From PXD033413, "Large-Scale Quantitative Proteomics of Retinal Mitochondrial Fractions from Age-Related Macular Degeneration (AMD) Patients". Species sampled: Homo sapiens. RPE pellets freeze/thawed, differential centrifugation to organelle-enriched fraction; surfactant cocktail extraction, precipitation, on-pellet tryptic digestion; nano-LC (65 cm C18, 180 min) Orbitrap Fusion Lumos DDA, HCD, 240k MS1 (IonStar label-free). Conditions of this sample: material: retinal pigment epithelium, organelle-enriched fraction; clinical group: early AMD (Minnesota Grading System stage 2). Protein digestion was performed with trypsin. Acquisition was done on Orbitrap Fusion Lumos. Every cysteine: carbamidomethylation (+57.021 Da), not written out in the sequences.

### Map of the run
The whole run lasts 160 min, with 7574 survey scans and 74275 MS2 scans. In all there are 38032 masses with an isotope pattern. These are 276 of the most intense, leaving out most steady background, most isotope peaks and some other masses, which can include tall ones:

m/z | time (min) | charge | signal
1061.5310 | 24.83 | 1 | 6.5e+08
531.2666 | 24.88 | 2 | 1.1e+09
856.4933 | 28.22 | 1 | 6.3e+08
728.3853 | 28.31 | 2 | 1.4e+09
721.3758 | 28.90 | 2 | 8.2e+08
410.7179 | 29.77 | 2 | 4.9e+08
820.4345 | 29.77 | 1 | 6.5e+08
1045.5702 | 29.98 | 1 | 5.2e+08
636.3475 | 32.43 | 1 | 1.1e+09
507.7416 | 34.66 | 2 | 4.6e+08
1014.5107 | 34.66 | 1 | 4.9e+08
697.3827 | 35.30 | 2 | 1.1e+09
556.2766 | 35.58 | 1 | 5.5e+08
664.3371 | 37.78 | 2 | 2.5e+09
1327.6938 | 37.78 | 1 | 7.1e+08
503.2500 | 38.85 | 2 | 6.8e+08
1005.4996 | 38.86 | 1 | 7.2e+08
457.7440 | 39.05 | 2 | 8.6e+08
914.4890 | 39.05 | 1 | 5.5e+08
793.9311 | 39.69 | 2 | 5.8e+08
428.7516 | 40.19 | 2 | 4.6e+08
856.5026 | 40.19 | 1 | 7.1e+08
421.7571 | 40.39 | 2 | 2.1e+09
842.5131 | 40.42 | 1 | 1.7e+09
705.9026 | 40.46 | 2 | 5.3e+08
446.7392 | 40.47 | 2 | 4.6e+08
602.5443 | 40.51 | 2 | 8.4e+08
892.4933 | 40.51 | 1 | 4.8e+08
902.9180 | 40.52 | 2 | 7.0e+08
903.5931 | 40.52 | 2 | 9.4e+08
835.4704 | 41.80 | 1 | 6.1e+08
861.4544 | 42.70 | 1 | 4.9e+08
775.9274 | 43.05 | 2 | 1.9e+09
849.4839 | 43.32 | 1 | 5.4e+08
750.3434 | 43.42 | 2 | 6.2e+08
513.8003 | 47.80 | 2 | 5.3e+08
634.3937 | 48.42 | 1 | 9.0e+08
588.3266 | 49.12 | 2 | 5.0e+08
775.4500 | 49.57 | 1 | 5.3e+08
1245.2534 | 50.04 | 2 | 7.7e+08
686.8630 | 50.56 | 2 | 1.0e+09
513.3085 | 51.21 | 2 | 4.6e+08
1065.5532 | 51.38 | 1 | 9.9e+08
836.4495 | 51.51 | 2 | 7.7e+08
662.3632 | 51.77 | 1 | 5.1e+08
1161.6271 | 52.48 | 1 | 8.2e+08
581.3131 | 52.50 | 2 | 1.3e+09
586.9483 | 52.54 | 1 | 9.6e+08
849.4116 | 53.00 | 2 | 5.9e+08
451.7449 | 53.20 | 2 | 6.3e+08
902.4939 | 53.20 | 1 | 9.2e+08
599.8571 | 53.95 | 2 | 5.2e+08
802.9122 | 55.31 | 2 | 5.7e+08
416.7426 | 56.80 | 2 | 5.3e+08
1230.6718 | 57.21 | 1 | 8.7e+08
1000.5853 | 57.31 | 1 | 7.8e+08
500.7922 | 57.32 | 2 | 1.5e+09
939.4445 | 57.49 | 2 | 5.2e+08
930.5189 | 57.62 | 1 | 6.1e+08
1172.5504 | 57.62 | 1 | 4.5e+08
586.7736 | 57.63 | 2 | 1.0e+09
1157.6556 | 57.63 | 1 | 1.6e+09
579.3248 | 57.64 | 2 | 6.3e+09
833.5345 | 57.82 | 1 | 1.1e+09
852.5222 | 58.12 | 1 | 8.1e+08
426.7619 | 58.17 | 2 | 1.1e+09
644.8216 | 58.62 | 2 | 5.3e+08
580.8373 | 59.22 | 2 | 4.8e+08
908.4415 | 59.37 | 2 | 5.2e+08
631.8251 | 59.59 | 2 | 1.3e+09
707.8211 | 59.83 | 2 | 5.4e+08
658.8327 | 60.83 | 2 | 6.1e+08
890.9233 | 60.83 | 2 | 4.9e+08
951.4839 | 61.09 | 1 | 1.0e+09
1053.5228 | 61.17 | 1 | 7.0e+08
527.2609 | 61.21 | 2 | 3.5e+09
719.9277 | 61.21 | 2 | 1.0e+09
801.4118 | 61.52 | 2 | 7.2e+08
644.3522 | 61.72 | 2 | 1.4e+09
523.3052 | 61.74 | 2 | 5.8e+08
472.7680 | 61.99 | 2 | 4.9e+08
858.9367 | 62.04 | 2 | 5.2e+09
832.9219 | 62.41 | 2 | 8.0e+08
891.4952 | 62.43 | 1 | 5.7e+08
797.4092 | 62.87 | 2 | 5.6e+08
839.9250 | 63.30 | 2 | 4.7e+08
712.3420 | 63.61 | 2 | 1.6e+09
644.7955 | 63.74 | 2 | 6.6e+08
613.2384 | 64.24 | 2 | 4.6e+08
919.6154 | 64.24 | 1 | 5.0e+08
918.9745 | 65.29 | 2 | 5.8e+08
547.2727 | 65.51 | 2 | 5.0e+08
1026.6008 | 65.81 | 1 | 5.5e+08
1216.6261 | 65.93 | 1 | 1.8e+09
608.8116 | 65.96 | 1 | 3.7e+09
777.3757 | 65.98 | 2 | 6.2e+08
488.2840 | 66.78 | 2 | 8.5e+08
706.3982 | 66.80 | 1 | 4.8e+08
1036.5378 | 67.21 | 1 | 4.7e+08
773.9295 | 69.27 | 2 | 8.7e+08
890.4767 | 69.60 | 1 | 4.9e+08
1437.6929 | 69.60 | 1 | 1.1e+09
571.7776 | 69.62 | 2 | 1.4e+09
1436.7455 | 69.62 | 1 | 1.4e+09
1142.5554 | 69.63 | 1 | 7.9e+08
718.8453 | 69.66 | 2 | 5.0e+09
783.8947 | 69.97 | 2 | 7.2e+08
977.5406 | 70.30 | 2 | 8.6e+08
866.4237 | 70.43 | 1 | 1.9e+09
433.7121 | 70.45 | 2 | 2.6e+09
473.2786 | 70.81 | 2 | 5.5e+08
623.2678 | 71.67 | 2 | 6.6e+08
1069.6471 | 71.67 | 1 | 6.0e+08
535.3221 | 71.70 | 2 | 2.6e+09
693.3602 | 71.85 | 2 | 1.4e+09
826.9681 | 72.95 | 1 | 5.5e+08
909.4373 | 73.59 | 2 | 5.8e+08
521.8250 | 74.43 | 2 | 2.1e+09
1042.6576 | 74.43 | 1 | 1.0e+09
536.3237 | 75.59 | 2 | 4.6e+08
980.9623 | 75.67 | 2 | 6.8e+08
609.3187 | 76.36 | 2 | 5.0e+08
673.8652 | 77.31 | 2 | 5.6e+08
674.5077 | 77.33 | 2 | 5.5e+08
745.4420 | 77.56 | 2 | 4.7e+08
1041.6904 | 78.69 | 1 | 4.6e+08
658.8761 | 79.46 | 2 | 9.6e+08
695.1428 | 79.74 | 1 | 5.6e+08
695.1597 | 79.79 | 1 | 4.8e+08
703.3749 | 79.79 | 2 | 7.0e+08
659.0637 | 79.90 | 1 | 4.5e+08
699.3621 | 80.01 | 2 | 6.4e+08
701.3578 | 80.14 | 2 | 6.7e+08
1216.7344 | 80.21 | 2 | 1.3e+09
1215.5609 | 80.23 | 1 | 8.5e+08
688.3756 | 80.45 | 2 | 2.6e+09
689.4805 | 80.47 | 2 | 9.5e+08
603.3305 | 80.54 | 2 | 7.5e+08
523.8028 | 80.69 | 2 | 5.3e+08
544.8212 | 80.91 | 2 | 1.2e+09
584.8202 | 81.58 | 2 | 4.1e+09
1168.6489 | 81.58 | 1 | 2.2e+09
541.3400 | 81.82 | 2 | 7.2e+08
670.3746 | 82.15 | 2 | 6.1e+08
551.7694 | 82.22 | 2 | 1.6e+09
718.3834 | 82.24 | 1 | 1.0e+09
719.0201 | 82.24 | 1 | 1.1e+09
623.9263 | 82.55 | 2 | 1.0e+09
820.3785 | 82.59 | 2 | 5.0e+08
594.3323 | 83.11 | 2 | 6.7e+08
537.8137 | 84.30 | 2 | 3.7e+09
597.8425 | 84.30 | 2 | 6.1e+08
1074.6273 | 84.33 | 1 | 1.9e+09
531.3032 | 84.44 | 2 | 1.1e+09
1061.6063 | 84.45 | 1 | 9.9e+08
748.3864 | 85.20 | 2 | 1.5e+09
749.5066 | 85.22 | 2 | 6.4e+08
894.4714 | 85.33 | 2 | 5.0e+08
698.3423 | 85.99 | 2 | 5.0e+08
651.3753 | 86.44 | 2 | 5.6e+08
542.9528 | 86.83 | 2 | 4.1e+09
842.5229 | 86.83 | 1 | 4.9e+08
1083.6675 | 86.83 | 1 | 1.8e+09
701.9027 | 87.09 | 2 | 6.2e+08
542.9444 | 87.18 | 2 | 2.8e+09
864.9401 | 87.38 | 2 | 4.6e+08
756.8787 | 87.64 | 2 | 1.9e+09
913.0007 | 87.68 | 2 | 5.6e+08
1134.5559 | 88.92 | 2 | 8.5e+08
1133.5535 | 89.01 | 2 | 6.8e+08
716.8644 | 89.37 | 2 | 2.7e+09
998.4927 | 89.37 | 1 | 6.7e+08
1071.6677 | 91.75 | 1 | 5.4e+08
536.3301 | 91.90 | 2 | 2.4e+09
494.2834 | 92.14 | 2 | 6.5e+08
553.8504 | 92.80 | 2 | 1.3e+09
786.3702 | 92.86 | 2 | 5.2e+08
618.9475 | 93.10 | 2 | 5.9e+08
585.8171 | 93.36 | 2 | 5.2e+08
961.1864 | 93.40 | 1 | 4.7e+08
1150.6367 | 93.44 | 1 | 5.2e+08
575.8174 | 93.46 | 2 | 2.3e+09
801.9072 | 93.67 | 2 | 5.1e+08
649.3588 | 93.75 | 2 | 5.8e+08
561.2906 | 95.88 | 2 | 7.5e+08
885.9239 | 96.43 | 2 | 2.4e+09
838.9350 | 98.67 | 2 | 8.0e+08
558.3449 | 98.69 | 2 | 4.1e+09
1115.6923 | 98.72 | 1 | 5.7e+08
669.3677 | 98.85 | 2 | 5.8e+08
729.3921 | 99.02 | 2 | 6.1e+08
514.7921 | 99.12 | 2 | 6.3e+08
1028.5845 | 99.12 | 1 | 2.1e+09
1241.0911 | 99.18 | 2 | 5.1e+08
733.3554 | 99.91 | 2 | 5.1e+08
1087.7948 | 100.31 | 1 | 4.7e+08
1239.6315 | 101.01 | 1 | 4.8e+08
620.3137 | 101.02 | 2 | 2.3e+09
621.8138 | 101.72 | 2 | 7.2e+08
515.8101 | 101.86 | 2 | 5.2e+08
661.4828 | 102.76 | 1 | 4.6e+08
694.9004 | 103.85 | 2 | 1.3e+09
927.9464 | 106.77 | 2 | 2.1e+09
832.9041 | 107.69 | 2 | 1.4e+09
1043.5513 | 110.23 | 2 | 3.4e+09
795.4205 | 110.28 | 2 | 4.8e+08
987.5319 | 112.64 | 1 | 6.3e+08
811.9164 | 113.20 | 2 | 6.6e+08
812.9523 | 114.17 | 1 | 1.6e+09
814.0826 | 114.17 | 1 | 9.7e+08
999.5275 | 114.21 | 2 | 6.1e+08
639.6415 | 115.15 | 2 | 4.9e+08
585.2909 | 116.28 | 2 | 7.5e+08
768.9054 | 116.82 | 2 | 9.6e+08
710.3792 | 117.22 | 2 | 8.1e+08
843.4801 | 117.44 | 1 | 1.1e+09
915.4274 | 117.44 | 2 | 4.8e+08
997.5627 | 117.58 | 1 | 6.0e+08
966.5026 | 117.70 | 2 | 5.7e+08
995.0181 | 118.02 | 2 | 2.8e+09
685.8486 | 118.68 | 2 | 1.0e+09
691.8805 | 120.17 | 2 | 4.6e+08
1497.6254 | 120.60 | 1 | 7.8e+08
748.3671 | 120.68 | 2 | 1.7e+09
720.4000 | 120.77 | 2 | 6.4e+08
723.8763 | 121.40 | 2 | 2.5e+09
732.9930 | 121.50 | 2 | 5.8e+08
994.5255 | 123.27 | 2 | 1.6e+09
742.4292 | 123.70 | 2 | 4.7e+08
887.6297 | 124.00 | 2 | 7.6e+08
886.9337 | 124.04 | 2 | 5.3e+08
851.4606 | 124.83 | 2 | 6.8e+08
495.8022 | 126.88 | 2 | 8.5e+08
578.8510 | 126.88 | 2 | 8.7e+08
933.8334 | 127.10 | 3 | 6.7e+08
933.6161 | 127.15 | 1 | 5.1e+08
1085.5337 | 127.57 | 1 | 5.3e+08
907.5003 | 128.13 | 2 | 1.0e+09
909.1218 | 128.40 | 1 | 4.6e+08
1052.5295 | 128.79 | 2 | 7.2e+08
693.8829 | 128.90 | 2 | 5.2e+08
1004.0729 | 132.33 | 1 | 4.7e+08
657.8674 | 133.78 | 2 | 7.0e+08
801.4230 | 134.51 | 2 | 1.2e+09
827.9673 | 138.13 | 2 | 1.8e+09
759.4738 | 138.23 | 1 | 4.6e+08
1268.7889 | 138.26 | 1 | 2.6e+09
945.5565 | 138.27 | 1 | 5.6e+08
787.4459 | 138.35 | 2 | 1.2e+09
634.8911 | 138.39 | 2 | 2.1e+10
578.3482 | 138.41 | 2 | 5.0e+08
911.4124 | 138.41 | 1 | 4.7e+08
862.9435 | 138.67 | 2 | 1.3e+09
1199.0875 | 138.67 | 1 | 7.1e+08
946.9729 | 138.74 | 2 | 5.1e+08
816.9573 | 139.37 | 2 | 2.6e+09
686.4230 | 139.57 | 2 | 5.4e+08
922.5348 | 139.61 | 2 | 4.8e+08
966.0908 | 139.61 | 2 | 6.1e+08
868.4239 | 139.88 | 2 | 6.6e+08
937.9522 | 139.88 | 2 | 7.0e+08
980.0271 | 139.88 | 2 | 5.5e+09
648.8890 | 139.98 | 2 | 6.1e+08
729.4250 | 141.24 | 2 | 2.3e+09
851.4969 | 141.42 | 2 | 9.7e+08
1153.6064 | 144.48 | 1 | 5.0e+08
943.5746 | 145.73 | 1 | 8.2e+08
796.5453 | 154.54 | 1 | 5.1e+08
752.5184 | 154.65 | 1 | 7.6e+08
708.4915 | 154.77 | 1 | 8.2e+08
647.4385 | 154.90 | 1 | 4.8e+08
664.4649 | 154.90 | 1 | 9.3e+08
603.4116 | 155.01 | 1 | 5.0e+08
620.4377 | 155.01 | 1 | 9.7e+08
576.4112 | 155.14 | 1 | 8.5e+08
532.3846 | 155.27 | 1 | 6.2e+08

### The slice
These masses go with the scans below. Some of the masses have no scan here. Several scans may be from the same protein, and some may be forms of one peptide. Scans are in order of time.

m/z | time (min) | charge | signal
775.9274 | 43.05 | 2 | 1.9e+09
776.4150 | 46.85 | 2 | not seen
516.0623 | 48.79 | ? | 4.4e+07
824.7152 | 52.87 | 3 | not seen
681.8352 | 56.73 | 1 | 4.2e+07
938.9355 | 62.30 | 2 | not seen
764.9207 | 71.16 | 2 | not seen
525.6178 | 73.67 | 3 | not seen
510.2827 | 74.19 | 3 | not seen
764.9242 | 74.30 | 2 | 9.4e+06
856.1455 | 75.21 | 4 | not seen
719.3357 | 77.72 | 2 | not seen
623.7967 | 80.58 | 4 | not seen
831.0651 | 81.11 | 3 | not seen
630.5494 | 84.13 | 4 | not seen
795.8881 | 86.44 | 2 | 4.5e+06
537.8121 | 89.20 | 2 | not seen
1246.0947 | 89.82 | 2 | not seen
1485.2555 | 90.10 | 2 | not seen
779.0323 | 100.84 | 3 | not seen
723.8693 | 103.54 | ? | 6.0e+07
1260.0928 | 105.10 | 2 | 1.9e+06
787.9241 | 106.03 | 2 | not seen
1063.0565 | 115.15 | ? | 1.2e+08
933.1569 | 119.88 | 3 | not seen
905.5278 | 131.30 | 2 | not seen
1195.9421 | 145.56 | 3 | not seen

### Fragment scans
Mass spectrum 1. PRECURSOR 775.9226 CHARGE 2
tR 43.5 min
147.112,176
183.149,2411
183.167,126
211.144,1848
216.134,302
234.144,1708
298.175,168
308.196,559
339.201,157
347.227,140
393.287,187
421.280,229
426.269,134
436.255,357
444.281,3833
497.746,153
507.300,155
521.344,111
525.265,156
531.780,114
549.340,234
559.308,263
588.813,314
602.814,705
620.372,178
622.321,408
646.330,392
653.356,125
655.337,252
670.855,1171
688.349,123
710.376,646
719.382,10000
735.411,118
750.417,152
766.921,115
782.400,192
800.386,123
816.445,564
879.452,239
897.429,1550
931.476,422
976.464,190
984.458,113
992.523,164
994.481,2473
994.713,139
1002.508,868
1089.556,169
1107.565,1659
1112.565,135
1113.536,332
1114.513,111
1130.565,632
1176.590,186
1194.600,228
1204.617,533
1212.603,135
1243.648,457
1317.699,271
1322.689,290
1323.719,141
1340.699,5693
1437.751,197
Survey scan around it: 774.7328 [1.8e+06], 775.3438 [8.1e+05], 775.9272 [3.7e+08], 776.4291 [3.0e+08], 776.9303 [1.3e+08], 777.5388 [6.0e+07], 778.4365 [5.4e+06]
Proposed sequence: IPPLQADKEDPISK
Estimated confidence: firm
Source protein: Retinoid isomerohydrolase (RPE65, Q16518)
Peak labels: 147.112 y1; 183.149 a2; 211.144 b2; 216.134 y2-H2O; 234.144 y2; 298.175 int. PIS; 308.196 b3; 339.201 int. PLQ; 347.227 y3; 393.287 a4; 421.280 b4; 426.269 y4-H2O; 436.255 int. PPLQ; 444.281 y4; 521.344 a5; 525.265 int. PLQAD; 549.340 b5; 559.308 y5; 602.814 b11++; 620.372 b6; 622.321 y11++; 653.356 int. PLQADK; 670.855 y12++; 688.349 y6; 710.376 y13-H2O++; 719.382 y13++; 766.921 precursor-H2O++; 816.445 y7; 931.476 y8; 1002.508 y9; 1089.556 b10-H2O; 1107.565 b10; 1112.565 y10-H2O; 1113.536 y10-NH3; 1130.565 y10; 1204.617 b11; 1243.648 y11; 1317.699 b12; 1322.689 y12-H2O; 1340.699 y12; 1437.751 y13

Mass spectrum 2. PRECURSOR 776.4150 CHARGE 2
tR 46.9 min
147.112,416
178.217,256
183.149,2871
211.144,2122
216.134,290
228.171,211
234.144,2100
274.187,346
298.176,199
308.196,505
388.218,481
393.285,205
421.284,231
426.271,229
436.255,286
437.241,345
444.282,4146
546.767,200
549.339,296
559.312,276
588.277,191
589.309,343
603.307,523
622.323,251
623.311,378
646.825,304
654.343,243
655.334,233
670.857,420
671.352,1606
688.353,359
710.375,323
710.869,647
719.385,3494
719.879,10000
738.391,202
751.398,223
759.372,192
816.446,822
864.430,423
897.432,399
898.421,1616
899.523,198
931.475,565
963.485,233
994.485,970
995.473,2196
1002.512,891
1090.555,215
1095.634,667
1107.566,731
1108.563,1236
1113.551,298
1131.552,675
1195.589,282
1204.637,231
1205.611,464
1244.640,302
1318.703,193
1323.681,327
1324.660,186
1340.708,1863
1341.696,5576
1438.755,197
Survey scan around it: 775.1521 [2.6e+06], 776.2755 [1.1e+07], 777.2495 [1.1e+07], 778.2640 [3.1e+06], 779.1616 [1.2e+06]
Relative to scan 1, the neutral mass is about 0.98 Da heavier. Shared peaks include that scan's y1, y2, y4, y5, y6, y7, y8 and y9. Shifted by that mass, divided by the ion's charge: that scan's b10 to 1108.563, b11 to 1205.611, b11++ to 603.307, b12 to 1318.703, y10 to 1131.552.
Proposed sequence: IPPLQ[Deamidated]ADKEDPISK
Estimated confidence: firm
Source protein: Retinoid isomerohydrolase (RPE65, Q16518)
Peak labels: 147.112 y1; 183.149 a2; 211.144 b2; 216.134 y2-H2O; 234.144 y2; 298.176 int. PIS; 308.196 b3; 393.285 a4; 421.284 b4; 426.271 y4-H2O; 437.241 int. PPLQ[Deamidated]; 444.282 y4; 559.312 y5; 603.307 b11++; 654.343 int. PLQ[Deamidated]ADK; 671.352 y12++; 688.353 y6; 710.869 y13-H2O++; 719.879 y13++; 816.446 y7; 931.475 y8; 1002.512 y9; 1090.555 b10-H2O; 1108.563 b10; 1113.551 y10-H2O; 1131.552 y10; 1205.611 b11; 1244.640 y11; 1318.703 b12; 1323.681 y12-H2O; 1324.660 y12-NH3; 1341.696 y12; 1438.755 y13

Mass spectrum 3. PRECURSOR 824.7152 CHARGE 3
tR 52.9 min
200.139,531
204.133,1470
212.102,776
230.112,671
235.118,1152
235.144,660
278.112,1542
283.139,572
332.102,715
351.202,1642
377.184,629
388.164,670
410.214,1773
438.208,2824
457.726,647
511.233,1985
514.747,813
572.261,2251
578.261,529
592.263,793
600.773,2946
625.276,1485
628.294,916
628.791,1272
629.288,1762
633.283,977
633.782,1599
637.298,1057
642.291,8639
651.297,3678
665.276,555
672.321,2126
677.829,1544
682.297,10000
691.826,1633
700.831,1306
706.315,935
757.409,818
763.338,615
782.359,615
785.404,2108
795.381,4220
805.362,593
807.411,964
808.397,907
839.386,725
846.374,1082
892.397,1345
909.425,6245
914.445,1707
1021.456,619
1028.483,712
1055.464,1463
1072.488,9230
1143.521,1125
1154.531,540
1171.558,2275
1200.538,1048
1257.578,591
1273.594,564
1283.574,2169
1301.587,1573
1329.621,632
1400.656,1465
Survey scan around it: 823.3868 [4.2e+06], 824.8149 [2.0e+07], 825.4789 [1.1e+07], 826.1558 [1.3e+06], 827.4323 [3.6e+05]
Proposed sequence: GATAHPHIENDGTVYNIGNCFGK
Estimated confidence: firm
Source protein: Retinoid isomerohydrolase (RPE65, Q16518)
Peak labels: 204.133 y2; 212.102 b3-H2O; 230.112 b3; 235.118 int. HP; 278.112 int. YN; 283.139 b4-H2O; 332.102 int. GNC; 351.202 y3; 377.184 int. VYN; 410.214 a5; 438.208 b5; 457.726 b9++; 511.233 y4; 514.747 b10++; 572.261 b11++; 592.263 b12-NH3++; 600.773 b12++; 625.276 y5; 628.294 y11-NH3++; 628.791 y11-NH3++ 13C; 629.288 y11-NH3++ 13C2; 642.291 b13-H2O++; 651.297 b13++; 665.276 y6-NH3; 672.321 b7; 682.297 y6; 691.826 b14-H2O++; 700.831 b14++; 706.315 int. PHIEND; 757.409 a8; 782.359 b15++; 785.404 b8; 795.381 y7; 839.386 b16++; 892.397 y8-NH3; 909.425 y8; 914.445 b9; 1028.483 b10; 1055.464 y9-NH3; 1072.488 y9; 1143.521 b11; 1154.531 y10-NH3; 1171.558 y10; 1200.538 b12; 1273.594 a13; 1283.574 b13-H2O; 1301.587 b13; 1329.621 y12; 1400.656 b14

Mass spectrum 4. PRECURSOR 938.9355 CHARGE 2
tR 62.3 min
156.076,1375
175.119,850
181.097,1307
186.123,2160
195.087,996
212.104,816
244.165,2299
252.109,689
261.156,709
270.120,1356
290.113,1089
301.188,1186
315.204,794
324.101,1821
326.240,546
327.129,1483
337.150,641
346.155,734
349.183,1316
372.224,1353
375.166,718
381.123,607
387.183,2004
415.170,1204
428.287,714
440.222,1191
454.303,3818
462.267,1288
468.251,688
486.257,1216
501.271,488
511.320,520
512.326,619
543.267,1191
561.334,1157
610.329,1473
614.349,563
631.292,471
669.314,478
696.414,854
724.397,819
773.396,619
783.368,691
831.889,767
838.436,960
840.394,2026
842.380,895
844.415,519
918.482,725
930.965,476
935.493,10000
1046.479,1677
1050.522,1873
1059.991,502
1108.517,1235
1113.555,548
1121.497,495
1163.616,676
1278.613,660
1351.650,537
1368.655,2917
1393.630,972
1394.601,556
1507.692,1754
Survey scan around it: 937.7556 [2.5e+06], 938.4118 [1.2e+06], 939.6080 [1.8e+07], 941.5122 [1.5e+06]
Proposed sequence: YCGKPYTYAYGLGLNH
Estimated confidence: firm
Source protein: Retinoid isomerohydrolase (RPE65, Q16518)
Peak labels: 156.076 y1; 252.109 y2-H2O; 270.120 y2; 324.101 b2; 381.123 b3; 440.222 y4; 610.329 y6; 773.396 y7; 1368.655 y12

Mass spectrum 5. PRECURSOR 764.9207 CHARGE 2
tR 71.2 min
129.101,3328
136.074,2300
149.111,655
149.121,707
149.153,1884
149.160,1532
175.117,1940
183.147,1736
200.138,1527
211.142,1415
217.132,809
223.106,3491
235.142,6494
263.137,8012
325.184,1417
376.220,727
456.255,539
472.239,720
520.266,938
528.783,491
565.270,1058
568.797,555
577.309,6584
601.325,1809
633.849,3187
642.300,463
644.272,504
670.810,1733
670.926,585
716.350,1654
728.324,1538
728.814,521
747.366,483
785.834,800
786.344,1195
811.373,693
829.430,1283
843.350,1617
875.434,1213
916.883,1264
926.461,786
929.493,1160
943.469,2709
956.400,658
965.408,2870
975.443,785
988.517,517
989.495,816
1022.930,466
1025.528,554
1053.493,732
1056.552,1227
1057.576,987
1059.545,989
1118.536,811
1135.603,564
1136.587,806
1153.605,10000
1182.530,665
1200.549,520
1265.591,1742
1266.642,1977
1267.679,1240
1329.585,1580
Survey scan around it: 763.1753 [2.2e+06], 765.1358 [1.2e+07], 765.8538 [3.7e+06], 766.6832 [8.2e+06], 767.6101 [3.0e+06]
Proposed sequence: YVLPLNIDKAD[Dehydrated]TGK
Estimated confidence: tentative
Could also be: YVLPLNIDKADT[Dehydrated]GK, speculative
Too few site-determining ions to place the modification firmly.
Source protein: Retinoid isomerohydrolase (RPE65, Q16518), if the peptide is right
Peak labels for the leading candidate: 129.101 y1-H2O; 136.074 imm. Y; 183.147 int. LP-CO; 200.138 int. KA; 211.142 int. LP; 235.142 a2; 263.137 b2; 325.184 int. PLN; 376.220 b3; 472.239 y9++; 520.266 y10-NH3++; 528.783 y10++; 568.797 y11-NH3++; 577.309 y11++; 601.325 y6; 633.849 y12++; 716.350 y7; 829.430 y8; 926.461 y9-NH3; 943.469 y9; 1056.552 y10; 1135.603 y11-H2O; 1136.587 y11-NH3; 1153.605 y11

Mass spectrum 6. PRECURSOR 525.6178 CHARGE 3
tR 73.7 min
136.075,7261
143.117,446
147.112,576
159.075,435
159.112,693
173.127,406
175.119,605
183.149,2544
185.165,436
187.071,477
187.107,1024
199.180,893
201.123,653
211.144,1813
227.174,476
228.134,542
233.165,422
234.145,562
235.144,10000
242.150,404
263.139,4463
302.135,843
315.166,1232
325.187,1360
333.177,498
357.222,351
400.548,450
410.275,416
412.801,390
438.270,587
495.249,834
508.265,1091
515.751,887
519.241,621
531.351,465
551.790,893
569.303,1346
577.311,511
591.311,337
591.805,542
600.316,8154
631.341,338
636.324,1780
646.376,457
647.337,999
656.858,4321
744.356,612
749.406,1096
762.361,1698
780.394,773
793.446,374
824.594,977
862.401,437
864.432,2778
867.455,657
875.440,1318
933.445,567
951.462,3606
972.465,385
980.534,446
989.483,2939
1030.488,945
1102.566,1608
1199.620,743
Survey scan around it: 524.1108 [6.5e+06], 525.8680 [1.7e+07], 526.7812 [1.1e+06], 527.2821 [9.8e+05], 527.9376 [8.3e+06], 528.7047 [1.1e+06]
Proposed sequence: YVLPLNIDKADT[Formyl]GK
Estimated confidence: good
Source protein: Retinoid isomerohydrolase (RPE65, Q16518)
Peak labels: 136.075 imm. Y; 147.112 y1; 159.075 int. AD-CO; 183.149 int. LP-CO; 187.071 int. AD; 187.107 y2-NH3; 211.144 int. LP; 228.134 int. LN; 235.144 a2; 263.139 b2; 315.166 y3-H2O; 325.187 int. PLN; 333.177 y3; 400.548 y11+++; 438.270 int. LPLN; 495.249 y9++; 519.241 y5; 551.790 y10++; 591.311 y11-H2O++; 591.805 y11-NH3++; 600.316 y11++; 647.337 y6; 656.858 y12++; 744.356 y7-H2O; 762.361 y7; 875.440 y8; 972.465 y9-NH3; 989.483 y9; 1102.566 y10; 1199.620 y11

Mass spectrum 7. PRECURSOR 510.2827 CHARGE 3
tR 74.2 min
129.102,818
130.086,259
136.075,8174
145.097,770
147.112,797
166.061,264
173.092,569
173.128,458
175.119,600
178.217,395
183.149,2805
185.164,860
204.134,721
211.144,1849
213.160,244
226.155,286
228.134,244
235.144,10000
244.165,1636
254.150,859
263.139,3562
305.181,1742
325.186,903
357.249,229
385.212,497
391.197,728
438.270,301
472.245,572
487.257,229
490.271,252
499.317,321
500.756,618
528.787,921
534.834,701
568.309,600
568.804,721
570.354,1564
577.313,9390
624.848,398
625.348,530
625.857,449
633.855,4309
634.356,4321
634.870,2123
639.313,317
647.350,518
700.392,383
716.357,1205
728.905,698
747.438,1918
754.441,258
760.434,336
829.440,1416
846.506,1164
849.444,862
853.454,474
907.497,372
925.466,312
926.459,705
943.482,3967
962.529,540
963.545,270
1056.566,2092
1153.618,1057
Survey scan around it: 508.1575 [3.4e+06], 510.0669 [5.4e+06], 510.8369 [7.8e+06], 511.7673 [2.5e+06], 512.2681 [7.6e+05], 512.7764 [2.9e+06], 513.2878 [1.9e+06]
Proposed sequence: YVLPLNIDKAD[Dehydrated]TGK
Estimated confidence: tentative
Could also be: YVLPLNID[Dehydrated]KADTGK, tentative
Too few site-determining ions to place the modification firmly.
Source protein: Retinoid isomerohydrolase (RPE65, Q16518)
Peak labels for the leading candidate: 129.102 y1-H2O; 130.086 y1-NH3; 136.075 imm. Y; 147.112 y1; 183.149 int. LP-CO; 185.164 int. VL-CO; 204.134 y2; 211.144 int. LP; 213.160 int. VL; 228.134 int. LN; 235.144 a2; 263.139 b2; 305.181 y3; 325.186 int. PLN; 385.212 y11+++; 438.270 int. LPLN; 472.245 y9++; 528.787 y10++; 568.309 y11-H2O++; 568.804 y11-NH3++; 577.313 y11++; 624.848 y12-H2O++; 625.348 y12-NH3++; 633.855 y12++; 634.356 y12++ 13C; 716.357 y7; 829.440 y8; 925.466 y9-H2O; 926.459 y9-NH3; 943.482 y9; 1056.566 y10; 1153.618 y11

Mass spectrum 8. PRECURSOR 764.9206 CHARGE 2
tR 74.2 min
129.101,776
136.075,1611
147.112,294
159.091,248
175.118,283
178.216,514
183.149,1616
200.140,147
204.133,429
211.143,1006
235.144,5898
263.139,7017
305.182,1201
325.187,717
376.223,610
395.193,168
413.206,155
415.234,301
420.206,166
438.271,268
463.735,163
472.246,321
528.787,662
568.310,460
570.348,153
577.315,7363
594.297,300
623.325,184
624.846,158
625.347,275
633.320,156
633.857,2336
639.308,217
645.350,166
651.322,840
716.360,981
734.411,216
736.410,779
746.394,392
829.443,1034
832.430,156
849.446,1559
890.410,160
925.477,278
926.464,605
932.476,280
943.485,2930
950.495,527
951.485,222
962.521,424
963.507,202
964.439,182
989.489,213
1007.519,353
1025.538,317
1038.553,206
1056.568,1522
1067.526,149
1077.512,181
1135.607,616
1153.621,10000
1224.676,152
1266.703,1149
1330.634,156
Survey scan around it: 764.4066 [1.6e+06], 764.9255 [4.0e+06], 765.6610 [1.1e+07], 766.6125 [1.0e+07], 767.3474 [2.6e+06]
Relative to scan 6, this peptide measures about 46.00 Da lighter. Recurring here: that scan's b2 and y1. Moved by the same mass, divided by the ion's charge: that scan's y7 to 716.360, y8 to 829.443, y9 to 943.485, y9++ to 472.246, y10 to 1056.568.
Proposed sequence: YVLPLNID[Dehydrated]KADTGK
Estimated confidence: fair
Could also be: YVLPLNIDKAD[Dehydrated]TGK, speculative
Too few site-determining ions to place the modification firmly.
Source protein: Retinoid isomerohydrolase (RPE65, Q16518)
Peak labels for the leading candidate: 129.101 y1-H2O; 136.075 imm. Y; 147.112 y1; 183.149 int. LP-CO; 200.140 int. KA; 204.133 y2; 211.143 int. LP; 235.144 a2; 263.139 b2; 305.182 y3; 325.187 int. PLN; 376.223 b3; 420.206 y4; 438.271 int. LPLN; 463.735 y9-NH3++; 472.246 y9++; 528.787 y10++; 568.310 y11-H2O++; 577.315 y11++; 624.846 y12-H2O++; 625.347 y12-NH3++; 633.857 y12++; 716.360 y7; 829.443 y8; 925.477 y9-H2O; 926.464 y9-NH3; 943.485 y9; 1038.553 y10-H2O; 1056.568 y10; 1135.607 y11-H2O; 1153.621 y11; 1266.703 y12

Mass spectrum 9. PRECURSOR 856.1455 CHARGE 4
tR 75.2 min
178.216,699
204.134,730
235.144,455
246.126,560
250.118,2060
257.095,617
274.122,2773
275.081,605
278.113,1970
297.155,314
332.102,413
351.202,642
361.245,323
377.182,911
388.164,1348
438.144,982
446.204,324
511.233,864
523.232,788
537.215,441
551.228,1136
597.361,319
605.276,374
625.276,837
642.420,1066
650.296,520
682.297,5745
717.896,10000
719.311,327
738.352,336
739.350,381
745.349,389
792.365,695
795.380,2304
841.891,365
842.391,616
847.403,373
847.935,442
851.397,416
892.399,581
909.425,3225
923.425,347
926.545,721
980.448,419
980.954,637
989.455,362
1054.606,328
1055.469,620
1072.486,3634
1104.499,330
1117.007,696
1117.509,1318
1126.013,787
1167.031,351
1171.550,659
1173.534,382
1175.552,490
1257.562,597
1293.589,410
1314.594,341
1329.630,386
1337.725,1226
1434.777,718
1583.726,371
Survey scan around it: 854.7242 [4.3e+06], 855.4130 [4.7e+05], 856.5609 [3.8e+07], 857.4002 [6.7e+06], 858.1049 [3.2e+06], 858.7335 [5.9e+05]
Compared with scan 3, the neutral mass is about 949.43 Da heavier. The peaks in common include scan 3's y4, y5, y6, y7, y8, y9, y10 and y12. Shifted by that mass, divided by the ion's charge: scan 3's b10++ to 989.455 (b18++ here), b13++ to 1126.013 (b21++ here), b14++ to 1175.552 (b22++ here).
Proposed sequence: LCNYVSVNGATAHPHIENDGTVYNIGNCFGK
Estimated confidence: firm
Source protein: Retinoid isomerohydrolase (RPE65, Q16518)
Peak labels: 204.134 y2; 246.126 a2; 250.118 int. NY-CO; 274.122 b2; 275.081 int. CN; 278.113 int. NY; 332.102 int. GNC; 351.202 y3; 377.182 int. NYV; 388.164 b3; 438.144 int. CNY; 511.233 y4; 523.232 a4; 537.215 int. CNYV; 551.228 b4; 625.276 y5; 650.296 b5; 682.297 y6; 719.311 b6-H2O; 795.380 y7; 892.399 y8-NH3; 909.425 y8; 980.954 b18-NH3++; 989.455 b18++; 1055.469 y9-NH3; 1072.486 y9; 1117.007 b21-H2O++; 1117.509 b21-NH3++; 1126.013 b21++; 1167.031 b22-NH3++; 1171.550 y10; 1175.552 b22++; 1293.589 y24++; 1329.630 y12

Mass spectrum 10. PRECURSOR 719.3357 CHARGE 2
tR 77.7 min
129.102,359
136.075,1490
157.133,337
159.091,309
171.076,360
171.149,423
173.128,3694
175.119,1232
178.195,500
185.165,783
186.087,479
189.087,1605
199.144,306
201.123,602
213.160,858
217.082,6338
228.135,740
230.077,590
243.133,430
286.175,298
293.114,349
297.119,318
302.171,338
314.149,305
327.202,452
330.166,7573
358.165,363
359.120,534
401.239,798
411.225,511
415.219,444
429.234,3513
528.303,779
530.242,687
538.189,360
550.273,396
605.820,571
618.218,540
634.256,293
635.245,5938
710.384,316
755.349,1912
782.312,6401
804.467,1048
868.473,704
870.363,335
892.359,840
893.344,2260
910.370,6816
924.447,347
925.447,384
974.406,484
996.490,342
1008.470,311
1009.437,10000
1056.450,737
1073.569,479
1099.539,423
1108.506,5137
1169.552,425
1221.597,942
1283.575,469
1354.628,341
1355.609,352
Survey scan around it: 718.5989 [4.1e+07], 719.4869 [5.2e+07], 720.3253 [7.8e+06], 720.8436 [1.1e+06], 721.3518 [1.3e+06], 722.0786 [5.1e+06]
Proposed sequence: unassigned

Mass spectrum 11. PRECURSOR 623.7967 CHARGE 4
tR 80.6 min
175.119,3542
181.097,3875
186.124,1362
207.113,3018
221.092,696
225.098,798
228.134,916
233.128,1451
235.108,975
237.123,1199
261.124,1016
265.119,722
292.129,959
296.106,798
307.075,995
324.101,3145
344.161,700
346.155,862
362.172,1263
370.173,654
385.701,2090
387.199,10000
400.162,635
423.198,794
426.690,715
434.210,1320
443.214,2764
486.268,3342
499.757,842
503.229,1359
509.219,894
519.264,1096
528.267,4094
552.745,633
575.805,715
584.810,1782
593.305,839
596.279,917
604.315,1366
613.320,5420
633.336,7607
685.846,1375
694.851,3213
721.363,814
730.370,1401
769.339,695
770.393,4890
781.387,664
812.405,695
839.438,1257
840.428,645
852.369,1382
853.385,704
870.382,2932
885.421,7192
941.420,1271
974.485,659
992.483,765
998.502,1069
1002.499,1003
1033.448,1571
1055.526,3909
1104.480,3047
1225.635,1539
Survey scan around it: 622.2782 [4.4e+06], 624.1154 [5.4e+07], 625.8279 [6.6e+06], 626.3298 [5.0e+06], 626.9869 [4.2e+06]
Relative to scan 4, the neutral mass is about 615.30 Da heavier. Recurring here: scan 4's b2. Shifted by that mass: scan 4's y2 to 885.421 (y7 here), y4 to 1055.526 (y9 here), y6 to 1225.635 (y11 here).
Proposed sequence: YCGKPYTYAYGLGLN[Deamidated]HFVPDR
Estimated confidence: firm
Source protein: Retinoid isomerohydrolase (RPE65, Q16518)
Peak labels: 175.119 y1; 186.124 int. GK; 207.113 int. YA-CO; 221.092 int. YG; 228.134 int. GLG; 233.128 int. PY-CO; 235.108 int. YA; 237.123 int. YT-CO; 261.124 int. PY; 265.119 int. YT; 292.129 int. AYG; 296.106 a2; 324.101 b2; 344.161 int. PYT-H2O; 346.155 int. CGK; 362.172 int. PYT; 370.173 y3-NH3; 385.701 y6++; 387.199 y3; 400.162 int. N[Deamidated]HF; 423.198 int. GLN[Deamidated]H; 426.690 b7-H2O++; 434.210 y7-H2O++; 443.214 y7++; 486.268 y4; 499.757 y8++; 509.219 b4; 519.264 y9-H2O++; 528.267 y9++; 552.745 b9++; 575.805 y10-H2O++; 584.810 y10++; 604.315 y11-H2O++; 613.320 y11++; 633.336 y5; 685.846 y12-H2O++; 694.851 y12++; 721.363 y13-H2O++; 730.370 y13++; 769.339 b6; 770.393 y6; 852.369 b7-H2O; 853.385 b15-NH3++; 870.382 b7; 885.421 y7; 992.483 y17++; 998.502 y8; 1033.448 b8; 1055.526 y9; 1104.480 b9; 1225.635 y11

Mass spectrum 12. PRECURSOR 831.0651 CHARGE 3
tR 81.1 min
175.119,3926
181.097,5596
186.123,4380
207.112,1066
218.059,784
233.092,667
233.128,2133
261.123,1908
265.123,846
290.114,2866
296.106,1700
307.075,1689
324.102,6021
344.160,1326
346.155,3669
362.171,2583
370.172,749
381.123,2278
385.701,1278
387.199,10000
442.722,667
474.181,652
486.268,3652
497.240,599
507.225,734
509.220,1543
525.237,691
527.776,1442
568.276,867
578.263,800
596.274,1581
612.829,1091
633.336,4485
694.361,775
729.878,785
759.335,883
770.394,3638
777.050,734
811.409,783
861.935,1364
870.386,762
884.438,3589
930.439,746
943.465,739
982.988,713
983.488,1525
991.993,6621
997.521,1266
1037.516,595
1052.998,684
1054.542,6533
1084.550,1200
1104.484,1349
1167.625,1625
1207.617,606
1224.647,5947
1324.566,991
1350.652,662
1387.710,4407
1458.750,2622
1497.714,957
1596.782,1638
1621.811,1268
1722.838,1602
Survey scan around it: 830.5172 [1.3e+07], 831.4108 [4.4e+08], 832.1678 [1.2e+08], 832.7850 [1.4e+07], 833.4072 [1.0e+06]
Compared with scan 11, this peptide measures about 0.98 Da lighter. Shared peaks include that scan's b7, b9, y1, y3, y4, y5, y6 and y6++. Moved by the same mass, divided by the ion's charge: scan 11's y7 to 884.438, y7++ to 442.722, y8 to 997.521, y9 to 1054.542, y9++ to 527.776.
Proposed sequence: YCGKPYTYAYGLGLNHFVPDR
Estimated confidence: firm
Source protein: Retinoid isomerohydrolase (RPE65, Q16518)
Peak labels: 175.119 y1; 186.123 int. GK; 218.059 int. CG; 233.128 int. PY-CO; 261.123 int. PY; 296.106 a2; 324.102 b2; 344.160 int. PYT-H2O; 346.155 int. CGK; 362.171 int. PYT; 370.172 y3-NH3; 381.123 b3; 385.701 y6++; 387.199 y3; 442.722 y7++; 486.268 y4; 509.220 b4; 525.237 int. PYTY; 527.776 y9++; 596.274 int. PYTYA; 612.829 y11++; 633.336 y5; 694.361 y12++; 729.878 y13++; 759.335 int. PYTYAY; 770.394 y6; 811.409 y14++; 861.935 y15++; 870.386 b7; 884.438 y7; 943.465 y16++; 982.988 y17-H2O++; 983.488 y17-NH3++; 991.993 y17++; 997.521 y8; 1037.516 y9-NH3; 1052.998 b18++; 1054.542 y9; 1084.550 y19++; 1104.484 b9; 1167.625 y10; 1207.617 y11-NH3; 1224.647 y11; 1324.566 b11; 1387.710 y12; 1458.750 y13; 1621.811 y14

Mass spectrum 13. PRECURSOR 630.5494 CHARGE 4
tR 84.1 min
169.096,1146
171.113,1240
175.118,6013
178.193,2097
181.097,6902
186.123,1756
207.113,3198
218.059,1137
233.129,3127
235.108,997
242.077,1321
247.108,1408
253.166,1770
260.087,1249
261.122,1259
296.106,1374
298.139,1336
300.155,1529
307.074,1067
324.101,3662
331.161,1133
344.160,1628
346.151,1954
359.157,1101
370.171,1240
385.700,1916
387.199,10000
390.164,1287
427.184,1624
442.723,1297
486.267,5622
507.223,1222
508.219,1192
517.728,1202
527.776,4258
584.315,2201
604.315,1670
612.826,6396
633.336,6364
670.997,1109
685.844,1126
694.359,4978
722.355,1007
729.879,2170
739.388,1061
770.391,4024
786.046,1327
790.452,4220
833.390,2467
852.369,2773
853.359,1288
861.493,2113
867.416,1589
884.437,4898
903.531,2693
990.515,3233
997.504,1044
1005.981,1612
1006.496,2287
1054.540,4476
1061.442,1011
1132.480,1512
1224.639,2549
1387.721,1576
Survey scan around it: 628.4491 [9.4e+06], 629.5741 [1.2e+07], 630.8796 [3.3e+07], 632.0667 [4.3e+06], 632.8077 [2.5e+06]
Relative to scan 12, this peptide measures about 28.00 Da heavier. The peaks in common include that scan's y7++, y9, y9++, y11, y11++, y12, y12++ and y13++. Shifted by that mass, divided by the ion's charge: scan 12's b9 to 1132.480, y17++ to 1005.981.
Proposed sequence: YCGKPYT[Formyl]YAYGLGLNHFVPDR
Estimated confidence: tentative
Source protein: Retinoid isomerohydrolase (RPE65, Q16518), if the peptide is right
Peak labels: 171.113 int. GL; 175.118 y1; 186.123 int. GK; 207.113 int. YA-CO; 218.059 int. CG; 233.129 int. PY-CO; 235.108 int. YA; 261.122 int. PY; 296.106 a2; 324.101 b2; 370.171 y3-NH3; 385.700 y6++; 387.199 y3; 390.164 int. PYT[Formyl]; 442.723 y7++; 486.267 y4; 527.776 y9++; 584.315 y10++; 604.315 y11-NH3++; 612.826 y11++; 633.336 y5; 670.997 y17+++; 685.844 y12-NH3++; 694.359 y12++; 729.879 y13++; 770.391 y6; 786.046 y20+++; 867.416 y7-NH3; 884.437 y7; 1005.981 y17++; 1054.540 y9; 1061.442 b8; 1132.480 b9; 1224.639 y11; 1387.721 y12

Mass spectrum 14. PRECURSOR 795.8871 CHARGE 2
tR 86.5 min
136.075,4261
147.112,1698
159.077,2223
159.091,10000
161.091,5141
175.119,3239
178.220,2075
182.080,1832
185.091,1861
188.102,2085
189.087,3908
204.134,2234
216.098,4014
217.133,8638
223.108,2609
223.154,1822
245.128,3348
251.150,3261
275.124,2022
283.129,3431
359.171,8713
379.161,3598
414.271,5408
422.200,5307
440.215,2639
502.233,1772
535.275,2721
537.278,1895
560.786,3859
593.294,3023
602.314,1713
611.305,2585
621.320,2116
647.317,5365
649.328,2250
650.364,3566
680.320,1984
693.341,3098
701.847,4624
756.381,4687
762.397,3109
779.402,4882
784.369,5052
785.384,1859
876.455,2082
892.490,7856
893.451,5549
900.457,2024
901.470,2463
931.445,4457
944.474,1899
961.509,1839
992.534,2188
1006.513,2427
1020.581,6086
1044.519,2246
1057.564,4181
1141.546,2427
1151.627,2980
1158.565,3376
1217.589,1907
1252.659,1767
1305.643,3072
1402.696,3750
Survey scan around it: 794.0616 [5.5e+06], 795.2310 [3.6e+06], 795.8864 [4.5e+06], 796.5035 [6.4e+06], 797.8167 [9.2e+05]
Proposed sequence: TSPFNLFHHINTY
Estimated confidence: firm
Source protein: Retinoid isomerohydrolase (RPE65, Q16518)
Peak labels: 136.075 imm. Y; 161.091 a2; 182.080 y1; 189.087 b2; 283.129 y2; 359.171 int. PFN; 379.161 y3-H2O; 535.275 int. LFHH; 647.317 y5; 693.341 y11-NH3++; 701.847 y11++; 756.381 int. PFNLFH; 784.369 y6; 931.445 y7; 944.474 b8; 1044.519 y8; 1141.546 y9-NH3; 1158.565 y9; 1305.643 y10; 1402.696 y11

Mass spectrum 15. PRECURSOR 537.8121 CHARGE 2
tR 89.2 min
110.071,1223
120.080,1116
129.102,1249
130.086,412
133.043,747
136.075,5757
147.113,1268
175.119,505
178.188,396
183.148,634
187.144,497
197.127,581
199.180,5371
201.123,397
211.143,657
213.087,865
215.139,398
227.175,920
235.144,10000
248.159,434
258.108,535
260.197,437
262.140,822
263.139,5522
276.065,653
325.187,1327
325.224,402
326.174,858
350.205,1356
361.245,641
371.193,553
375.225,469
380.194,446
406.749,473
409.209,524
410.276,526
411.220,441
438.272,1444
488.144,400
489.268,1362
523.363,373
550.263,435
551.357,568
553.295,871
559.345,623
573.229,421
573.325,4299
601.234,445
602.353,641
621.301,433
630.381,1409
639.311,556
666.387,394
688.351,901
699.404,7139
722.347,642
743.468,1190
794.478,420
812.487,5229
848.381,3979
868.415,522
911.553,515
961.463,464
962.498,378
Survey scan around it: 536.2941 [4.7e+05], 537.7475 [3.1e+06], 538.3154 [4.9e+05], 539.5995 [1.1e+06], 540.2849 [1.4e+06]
Relative to scan 6, this peptide measures about 500.22 Da lighter. Recurring here: that scan's b2 and y1. Shifted by that mass: scan 6's y7 to 262.140 (y2 here), y8 to 375.225 (y3 here), y9 to 489.268 (y4 here), y10 to 602.353 (y5 here), y11 to 699.404 (y6 here).
Proposed sequence: YVLPLNIDK
Estimated confidence: firm
Source protein: Retinoid isomerohydrolase (RPE65, Q16518)
Peak labels: 129.102 y1-H2O; 130.086 y1-NH3; 136.075 imm. Y; 147.113 y1; 183.148 int. LP-CO; 211.143 int. LP; 235.144 a2; 262.140 y2; 263.139 b2; 325.187 int. PLN; 350.205 y6++; 375.225 y3; 406.749 y7++; 438.272 int. LPLN; 489.268 y4; 553.295 int. PLNID; 602.353 y5; 699.404 y6; 794.478 y7-H2O; 812.487 y7; 911.553 y8
Probable co-eluting peptide: ELHSTATQLAADLLK (3+, m/z 537.63): 260.197 y2; 380.194 b3; 559.345 y5; 630.381 y6; 639.311 b6; 743.468 y7; 868.415 b8

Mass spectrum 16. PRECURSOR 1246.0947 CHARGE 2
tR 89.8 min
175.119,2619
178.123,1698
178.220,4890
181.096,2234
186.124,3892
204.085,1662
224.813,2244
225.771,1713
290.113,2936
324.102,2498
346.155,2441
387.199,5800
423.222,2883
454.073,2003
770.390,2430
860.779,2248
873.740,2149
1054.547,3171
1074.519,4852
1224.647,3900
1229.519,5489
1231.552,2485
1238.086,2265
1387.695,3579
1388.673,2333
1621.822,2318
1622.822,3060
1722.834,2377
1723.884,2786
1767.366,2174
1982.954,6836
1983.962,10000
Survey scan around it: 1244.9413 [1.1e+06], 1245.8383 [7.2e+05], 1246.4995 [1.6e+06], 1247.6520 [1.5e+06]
The same neutral mass as scan 12, at another charge, but 9 min later. The peaks in common include that scan's b2, y1, y3, y6, y9, y11, y12 and y14.
Proposed sequence: YCGKPYTYAYGLGLNHFVPDR
Estimated confidence: firm
Source protein: Retinoid isomerohydrolase (RPE65, Q16518)
Peak labels: 175.119 y1; 324.102 b2; 346.155 int. CGK; 387.199 y3; 770.390 y6; 1054.547 y9; 1224.647 y11; 1387.695 y12; 1621.822 y14; 1622.822 y14 13C; 1722.834 y15; 1982.954 y17; 1983.962 y17 13C

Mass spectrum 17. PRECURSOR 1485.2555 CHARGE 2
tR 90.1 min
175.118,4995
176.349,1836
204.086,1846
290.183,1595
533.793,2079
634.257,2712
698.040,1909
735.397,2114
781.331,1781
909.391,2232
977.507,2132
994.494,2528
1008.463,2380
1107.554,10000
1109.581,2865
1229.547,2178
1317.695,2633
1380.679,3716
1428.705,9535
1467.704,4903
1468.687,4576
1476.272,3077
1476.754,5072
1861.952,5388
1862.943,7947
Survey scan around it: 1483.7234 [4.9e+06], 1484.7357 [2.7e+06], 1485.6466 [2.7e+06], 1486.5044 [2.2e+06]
Proposed sequence: IPPLQADKEDPISKSEIVVQFPCSDR as its M+1 isotope
Estimated confidence: good
Source protein: Retinoid isomerohydrolase (RPE65, Q16518)
Peak labels: 175.118 y1; 290.183 b3-H2O; 634.257 y5; 735.397 b7; 781.331 y6; 909.391 y7; 1008.463 y8; 1107.554 b10; 1317.695 b12; 1476.272 precursor-NH3++; 1861.952 y16; 1862.943 y16 13C

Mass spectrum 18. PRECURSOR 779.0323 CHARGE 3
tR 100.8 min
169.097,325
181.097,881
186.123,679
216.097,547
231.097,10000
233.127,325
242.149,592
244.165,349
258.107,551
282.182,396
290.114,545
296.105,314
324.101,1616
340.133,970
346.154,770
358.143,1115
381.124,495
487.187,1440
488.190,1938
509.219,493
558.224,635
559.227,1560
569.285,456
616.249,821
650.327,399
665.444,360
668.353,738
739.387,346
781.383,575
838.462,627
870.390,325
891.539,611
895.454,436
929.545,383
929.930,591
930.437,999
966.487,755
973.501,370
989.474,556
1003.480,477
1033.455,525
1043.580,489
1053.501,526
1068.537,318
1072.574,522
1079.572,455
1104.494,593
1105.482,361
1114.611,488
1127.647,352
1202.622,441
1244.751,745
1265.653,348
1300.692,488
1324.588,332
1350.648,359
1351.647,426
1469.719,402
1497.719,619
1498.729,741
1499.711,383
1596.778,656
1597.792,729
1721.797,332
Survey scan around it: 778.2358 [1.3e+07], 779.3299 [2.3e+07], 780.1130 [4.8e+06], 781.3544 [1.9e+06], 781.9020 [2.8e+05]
Compared with scan 12, the neutral mass is about 156.10 Da lighter. Shared peaks include scan 12's b2, b3, b4, b7, b9 and b11. Shifted by that mass: that scan's y3 to 231.097 (y2 here), y11 to 1068.537 (y10 here).
Proposed sequence: YCGKPYTYAYGLGLNHFVPD
Estimated confidence: firm
Source protein: Retinoid isomerohydrolase (RPE65, Q16518)
Peak labels: 231.097 y2; 296.105 a2; 324.101 b2; 346.154 int. CGK; 381.124 b3; 509.219 b4; 870.390 b7; 929.930 b16++; 930.437 b16++ 13C; 1003.480 b17++; 1033.455 b8; 1068.537 y10; 1104.494 b9; 1324.588 b11; 1721.797 b15

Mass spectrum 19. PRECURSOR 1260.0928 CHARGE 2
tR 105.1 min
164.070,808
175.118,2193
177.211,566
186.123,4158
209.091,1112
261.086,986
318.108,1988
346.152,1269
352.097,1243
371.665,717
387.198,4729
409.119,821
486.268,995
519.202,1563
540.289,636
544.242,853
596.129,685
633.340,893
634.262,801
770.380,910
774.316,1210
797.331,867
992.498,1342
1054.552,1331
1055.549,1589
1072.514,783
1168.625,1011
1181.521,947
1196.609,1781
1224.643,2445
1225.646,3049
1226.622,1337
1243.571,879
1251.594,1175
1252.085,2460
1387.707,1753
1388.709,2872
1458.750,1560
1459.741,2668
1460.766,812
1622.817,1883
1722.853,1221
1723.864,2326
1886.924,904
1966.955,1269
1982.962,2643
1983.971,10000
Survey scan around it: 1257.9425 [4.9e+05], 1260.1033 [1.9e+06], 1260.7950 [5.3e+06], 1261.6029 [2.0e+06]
Relative to scan 16, this peptide measures about 28.00 Da heavier. Shared peaks include scan 16's y1, y3, y6, y9, y11, y12, y15 and y17. Moved by the same mass: scan 16's b2 to 352.097.
Proposed sequence: [Formyl]-YCGKPYTYAYGLGLNHFVPDR
Estimated confidence: good
Source protein: Retinoid isomerohydrolase (RPE65, Q16518)
Peak labels: 164.070 a1; 175.118 y1; 346.152 int. CGK; 352.097 b2; 387.198 y3; 409.119 b3; 486.268 y4; 519.202 b4-H2O; 633.340 y5; 634.262 b5; 770.380 y6; 797.331 b6; 1054.552 y9; 1055.549 y9 13C; 1224.643 y11; 1225.646 y11 13C; 1251.594 precursor-NH3++; 1252.085 precursor-NH3++ 13C; 1387.707 y12; 1388.709 y12 13C; 1458.750 y13; 1459.741 y13 13C; 1722.853 y15; 1723.864 y15 13C; 1982.962 y17

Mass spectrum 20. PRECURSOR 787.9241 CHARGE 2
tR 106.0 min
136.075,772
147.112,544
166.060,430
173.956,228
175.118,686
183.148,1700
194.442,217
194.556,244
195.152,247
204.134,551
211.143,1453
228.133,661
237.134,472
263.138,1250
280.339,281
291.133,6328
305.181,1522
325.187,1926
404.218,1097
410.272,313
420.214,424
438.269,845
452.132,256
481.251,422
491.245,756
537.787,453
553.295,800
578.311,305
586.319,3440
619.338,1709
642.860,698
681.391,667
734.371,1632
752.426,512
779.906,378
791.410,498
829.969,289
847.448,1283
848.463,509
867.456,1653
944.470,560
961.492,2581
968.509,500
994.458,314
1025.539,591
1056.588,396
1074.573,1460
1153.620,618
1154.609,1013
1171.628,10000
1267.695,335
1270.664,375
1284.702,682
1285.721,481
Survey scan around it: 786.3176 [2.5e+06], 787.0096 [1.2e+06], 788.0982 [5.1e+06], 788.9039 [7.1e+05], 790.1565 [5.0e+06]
Proposed sequence: [Formyl]-YVLPLNIDKADTGK
Estimated confidence: good
Source protein: Retinoid isomerohydrolase (RPE65, Q16518)
Peak labels: 136.075 imm. Y; 147.112 y1; 183.148 int. LP-CO; 204.134 y2; 211.143 int. LP; 228.133 int. LN; 263.138 a2; 291.133 b2; 305.181 y3; 325.187 int. PLN; 404.218 b3; 438.269 int. LPLN; 481.251 y9++; 491.245 y5; 537.787 y10++; 553.295 int. PLNID; 586.319 y11++; 619.338 y6; 642.860 y12++; 681.391 int. PLNIDK; 734.371 y7; 847.448 y8; 944.470 y9-NH3; 961.492 y9; 1074.573 y10; 1153.620 y11-H2O; 1154.609 y11-NH3; 1171.628 y11; 1267.695 y12-NH3; 1270.664 b11; 1284.702 y12

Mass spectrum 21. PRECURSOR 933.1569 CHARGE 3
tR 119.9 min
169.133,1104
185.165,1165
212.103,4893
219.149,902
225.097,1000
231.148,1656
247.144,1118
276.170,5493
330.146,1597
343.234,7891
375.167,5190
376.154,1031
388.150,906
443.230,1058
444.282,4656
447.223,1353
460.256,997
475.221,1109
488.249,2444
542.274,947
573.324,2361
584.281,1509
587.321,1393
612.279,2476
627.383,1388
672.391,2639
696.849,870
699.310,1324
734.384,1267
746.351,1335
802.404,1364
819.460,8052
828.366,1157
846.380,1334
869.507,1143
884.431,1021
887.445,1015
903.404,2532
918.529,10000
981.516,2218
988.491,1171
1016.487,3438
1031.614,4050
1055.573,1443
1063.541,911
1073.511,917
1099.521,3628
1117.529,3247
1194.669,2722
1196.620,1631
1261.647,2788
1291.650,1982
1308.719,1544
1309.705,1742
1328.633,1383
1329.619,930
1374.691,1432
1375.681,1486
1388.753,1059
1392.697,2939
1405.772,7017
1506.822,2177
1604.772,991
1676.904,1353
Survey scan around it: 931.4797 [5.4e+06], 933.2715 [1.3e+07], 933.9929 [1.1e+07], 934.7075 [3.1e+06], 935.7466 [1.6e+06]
Proposed sequence: FKPS[Formyl]YVHSFGLTPNYIVFVETPVK
Estimated confidence: fair
Could also be: FKPSYVHS[Formyl]FGLTPNYIVFVETPVK, speculative
Too few site-determining ions to place the modification firmly.
Source protein: Retinoid isomerohydrolase (RPE65, Q16518), if the peptide is right
Peak labels for the leading candidate: 212.103 int. PN; 219.149 int. VF-CO; 225.097 int. HS; 247.144 int. VF; 276.170 b2; 343.234 y3; 375.167 int. PNY; 444.282 y4; 460.256 a4; 475.221 int. PS[Formyl]YV; 488.249 b4; 573.324 y5; 587.321 int. PNYIV; 612.279 int. PS[Formyl]YVH; 672.391 y6; 696.849 b12++; 699.310 int. PS[Formyl]YVHS; 734.384 int. PNYIVF; 802.404 b14++; 819.460 y7; 887.445 b7; 918.529 y8; 1031.614 y9; 1063.541 b18++; 1194.669 y10; 1261.647 y22++; 1291.650 b11; 1308.719 y11; 1374.691 b12-H2O; 1388.753 y12-NH3; 1392.697 b12; 1405.772 y12; 1506.822 y13

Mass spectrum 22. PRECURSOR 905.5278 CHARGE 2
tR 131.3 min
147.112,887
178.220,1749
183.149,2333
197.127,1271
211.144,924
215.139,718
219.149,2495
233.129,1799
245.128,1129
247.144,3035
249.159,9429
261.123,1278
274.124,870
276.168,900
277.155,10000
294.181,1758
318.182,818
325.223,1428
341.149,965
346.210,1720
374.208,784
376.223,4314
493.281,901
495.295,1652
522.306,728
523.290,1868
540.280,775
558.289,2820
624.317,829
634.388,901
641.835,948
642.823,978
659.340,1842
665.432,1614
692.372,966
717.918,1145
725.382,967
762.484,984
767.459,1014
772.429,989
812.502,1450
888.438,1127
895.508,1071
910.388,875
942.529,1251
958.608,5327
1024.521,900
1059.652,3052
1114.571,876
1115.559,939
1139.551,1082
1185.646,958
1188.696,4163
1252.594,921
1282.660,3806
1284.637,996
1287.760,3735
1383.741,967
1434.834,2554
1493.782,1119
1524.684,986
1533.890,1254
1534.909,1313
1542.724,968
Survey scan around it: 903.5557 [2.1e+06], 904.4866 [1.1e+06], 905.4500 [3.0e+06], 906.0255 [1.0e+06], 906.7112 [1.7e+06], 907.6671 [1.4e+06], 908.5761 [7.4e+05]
Proposed sequence: YIVFVETPVKINLFK
Estimated confidence: firm
Source protein: Retinoid isomerohydrolase (RPE65, Q16518)
Peak labels: 147.112 y1; 197.127 int. PV; 219.149 int. VF-CO; 247.144 int. VF; 249.159 a2; 276.168 y2-H2O; 277.155 b2; 294.181 y2; 325.223 int. PVK; 346.210 int. VFV; 376.223 b3; 495.295 a4; 523.290 b4; 634.388 y5; 665.432 int. PVKINL; 717.918 y12++; 762.484 y6; 767.459 y13++; 958.608 y8; 1059.652 y9; 1188.696 y10; 1287.760 y11; 1434.834 y12; 1533.890 y13

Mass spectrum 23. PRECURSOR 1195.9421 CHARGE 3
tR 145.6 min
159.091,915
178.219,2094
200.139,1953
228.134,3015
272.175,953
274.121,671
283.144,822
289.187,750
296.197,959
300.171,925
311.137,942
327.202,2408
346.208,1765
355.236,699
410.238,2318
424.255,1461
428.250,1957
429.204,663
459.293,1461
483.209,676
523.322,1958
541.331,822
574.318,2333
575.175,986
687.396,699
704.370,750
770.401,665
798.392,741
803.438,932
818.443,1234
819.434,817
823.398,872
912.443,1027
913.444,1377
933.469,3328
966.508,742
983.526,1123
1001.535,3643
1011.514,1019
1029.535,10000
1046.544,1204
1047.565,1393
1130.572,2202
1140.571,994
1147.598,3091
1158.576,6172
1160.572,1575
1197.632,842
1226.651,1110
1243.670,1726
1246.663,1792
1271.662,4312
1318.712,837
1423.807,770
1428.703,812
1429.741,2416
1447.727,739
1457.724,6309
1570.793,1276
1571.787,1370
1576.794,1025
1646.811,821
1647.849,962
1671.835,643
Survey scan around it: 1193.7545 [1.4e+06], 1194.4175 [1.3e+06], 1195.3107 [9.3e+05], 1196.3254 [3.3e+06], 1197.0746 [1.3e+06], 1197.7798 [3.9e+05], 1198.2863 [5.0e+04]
Proposed sequence: NLVTLPNTTATAILCSDETIWLEPEVLFS[Formyl]GPR
Estimated confidence: speculative
Source protein: Retinoid isomerohydrolase (RPE65, Q16518), if the peptide is right
Peak labels: 159.091 imm. W; 200.139 a2; 228.134 b2; 272.175 y2; 274.121 int. LC; 300.171 int. IW; 327.202 b3; 410.238 b4-H2O; 428.250 b4; 523.322 b5-H2O; 541.331 b5; 704.370 y6; 803.438 y7; 1011.514 y9-H2O; 1029.535 y9; 1140.571 y10-H2O; 1158.576 y10; 1197.632 b12; 1271.662 y11; 1423.807 b14; 1457.724 y12; 1570.793 y28-H2O++

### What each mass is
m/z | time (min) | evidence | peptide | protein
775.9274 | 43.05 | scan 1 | IPPLQADKEDPISK | RPE65
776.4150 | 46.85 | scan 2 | IPPLQ[Deamidated]ADKEDPISK | RPE65
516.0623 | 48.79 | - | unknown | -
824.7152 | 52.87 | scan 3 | GATAHPHIENDGTVYNIGNCFGK | RPE65
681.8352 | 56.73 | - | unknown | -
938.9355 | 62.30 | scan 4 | YCGKPYTYAYGLGLNH | RPE65
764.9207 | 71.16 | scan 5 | YVLPLNIDKAD[Dehydrated]TGK (uncertain) | RPE65, if the peptide is right
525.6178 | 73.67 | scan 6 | YVLPLNIDKADT[Formyl]GK | RPE65
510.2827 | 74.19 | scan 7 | YVLPLNIDKAD[Dehydrated]TGK (site uncertain) | RPE65
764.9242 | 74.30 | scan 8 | YVLPLNID[Dehydrated]KADTGK (site uncertain) | RPE65
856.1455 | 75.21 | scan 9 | LCNYVSVNGATAHPHIENDGTVYNIGNCFGK | RPE65
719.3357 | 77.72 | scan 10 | unknown | -
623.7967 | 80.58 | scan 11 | YCGKPYTYAYGLGLN[Deamidated]HFVPDR | RPE65
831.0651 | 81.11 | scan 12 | YCGKPYTYAYGLGLNHFVPDR | RPE65
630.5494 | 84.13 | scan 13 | YCGKPYT[Formyl]YAYGLGLNHFVPDR (uncertain) | RPE65, if the peptide is right
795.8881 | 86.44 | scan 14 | TSPFNLFHHINTY | RPE65
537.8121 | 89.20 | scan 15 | YVLPLNIDK | RPE65
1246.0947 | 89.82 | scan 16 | YCGKPYTYAYGLGLNHFVPDR | RPE65
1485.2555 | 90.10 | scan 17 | IPPLQADKEDPISKSEIVVQFPCSDR as its M+1 isotope | RPE65
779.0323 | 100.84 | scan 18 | YCGKPYTYAYGLGLNHFVPD | RPE65
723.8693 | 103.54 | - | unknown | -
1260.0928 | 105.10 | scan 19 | [Formyl]-YCGKPYTYAYGLGLNHFVPDR | RPE65
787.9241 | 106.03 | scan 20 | [Formyl]-YVLPLNIDKADTGK | RPE65
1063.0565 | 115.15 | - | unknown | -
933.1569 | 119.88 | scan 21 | FKPS[Formyl]YVHSFGLTPNYIVFVETPVK (uncertain) | RPE65, if the peptide is right
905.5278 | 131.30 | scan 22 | YIVFVETPVKINLFK | RPE65
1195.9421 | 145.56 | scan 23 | NLVTLPNTTATAILCSDETIWLEPEVLFS[Formyl]GPR (only a guess) | RPE65, if the peptide is right

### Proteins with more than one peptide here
- Scans 1, 2, 3, 4, 6, 7, 8, 9, 11, 12, 14, 15, 16, 17, 18, 19, 20 and 22: 11 peptides of Retinoid isomerohydrolase (RPE65, Q16518). These scans cover residues 168-198, 209-234, 249-263, 306-318, 368-381 and 426-446 of its 533 residues. Scans 5, 13, 21 and 23 may belong here too.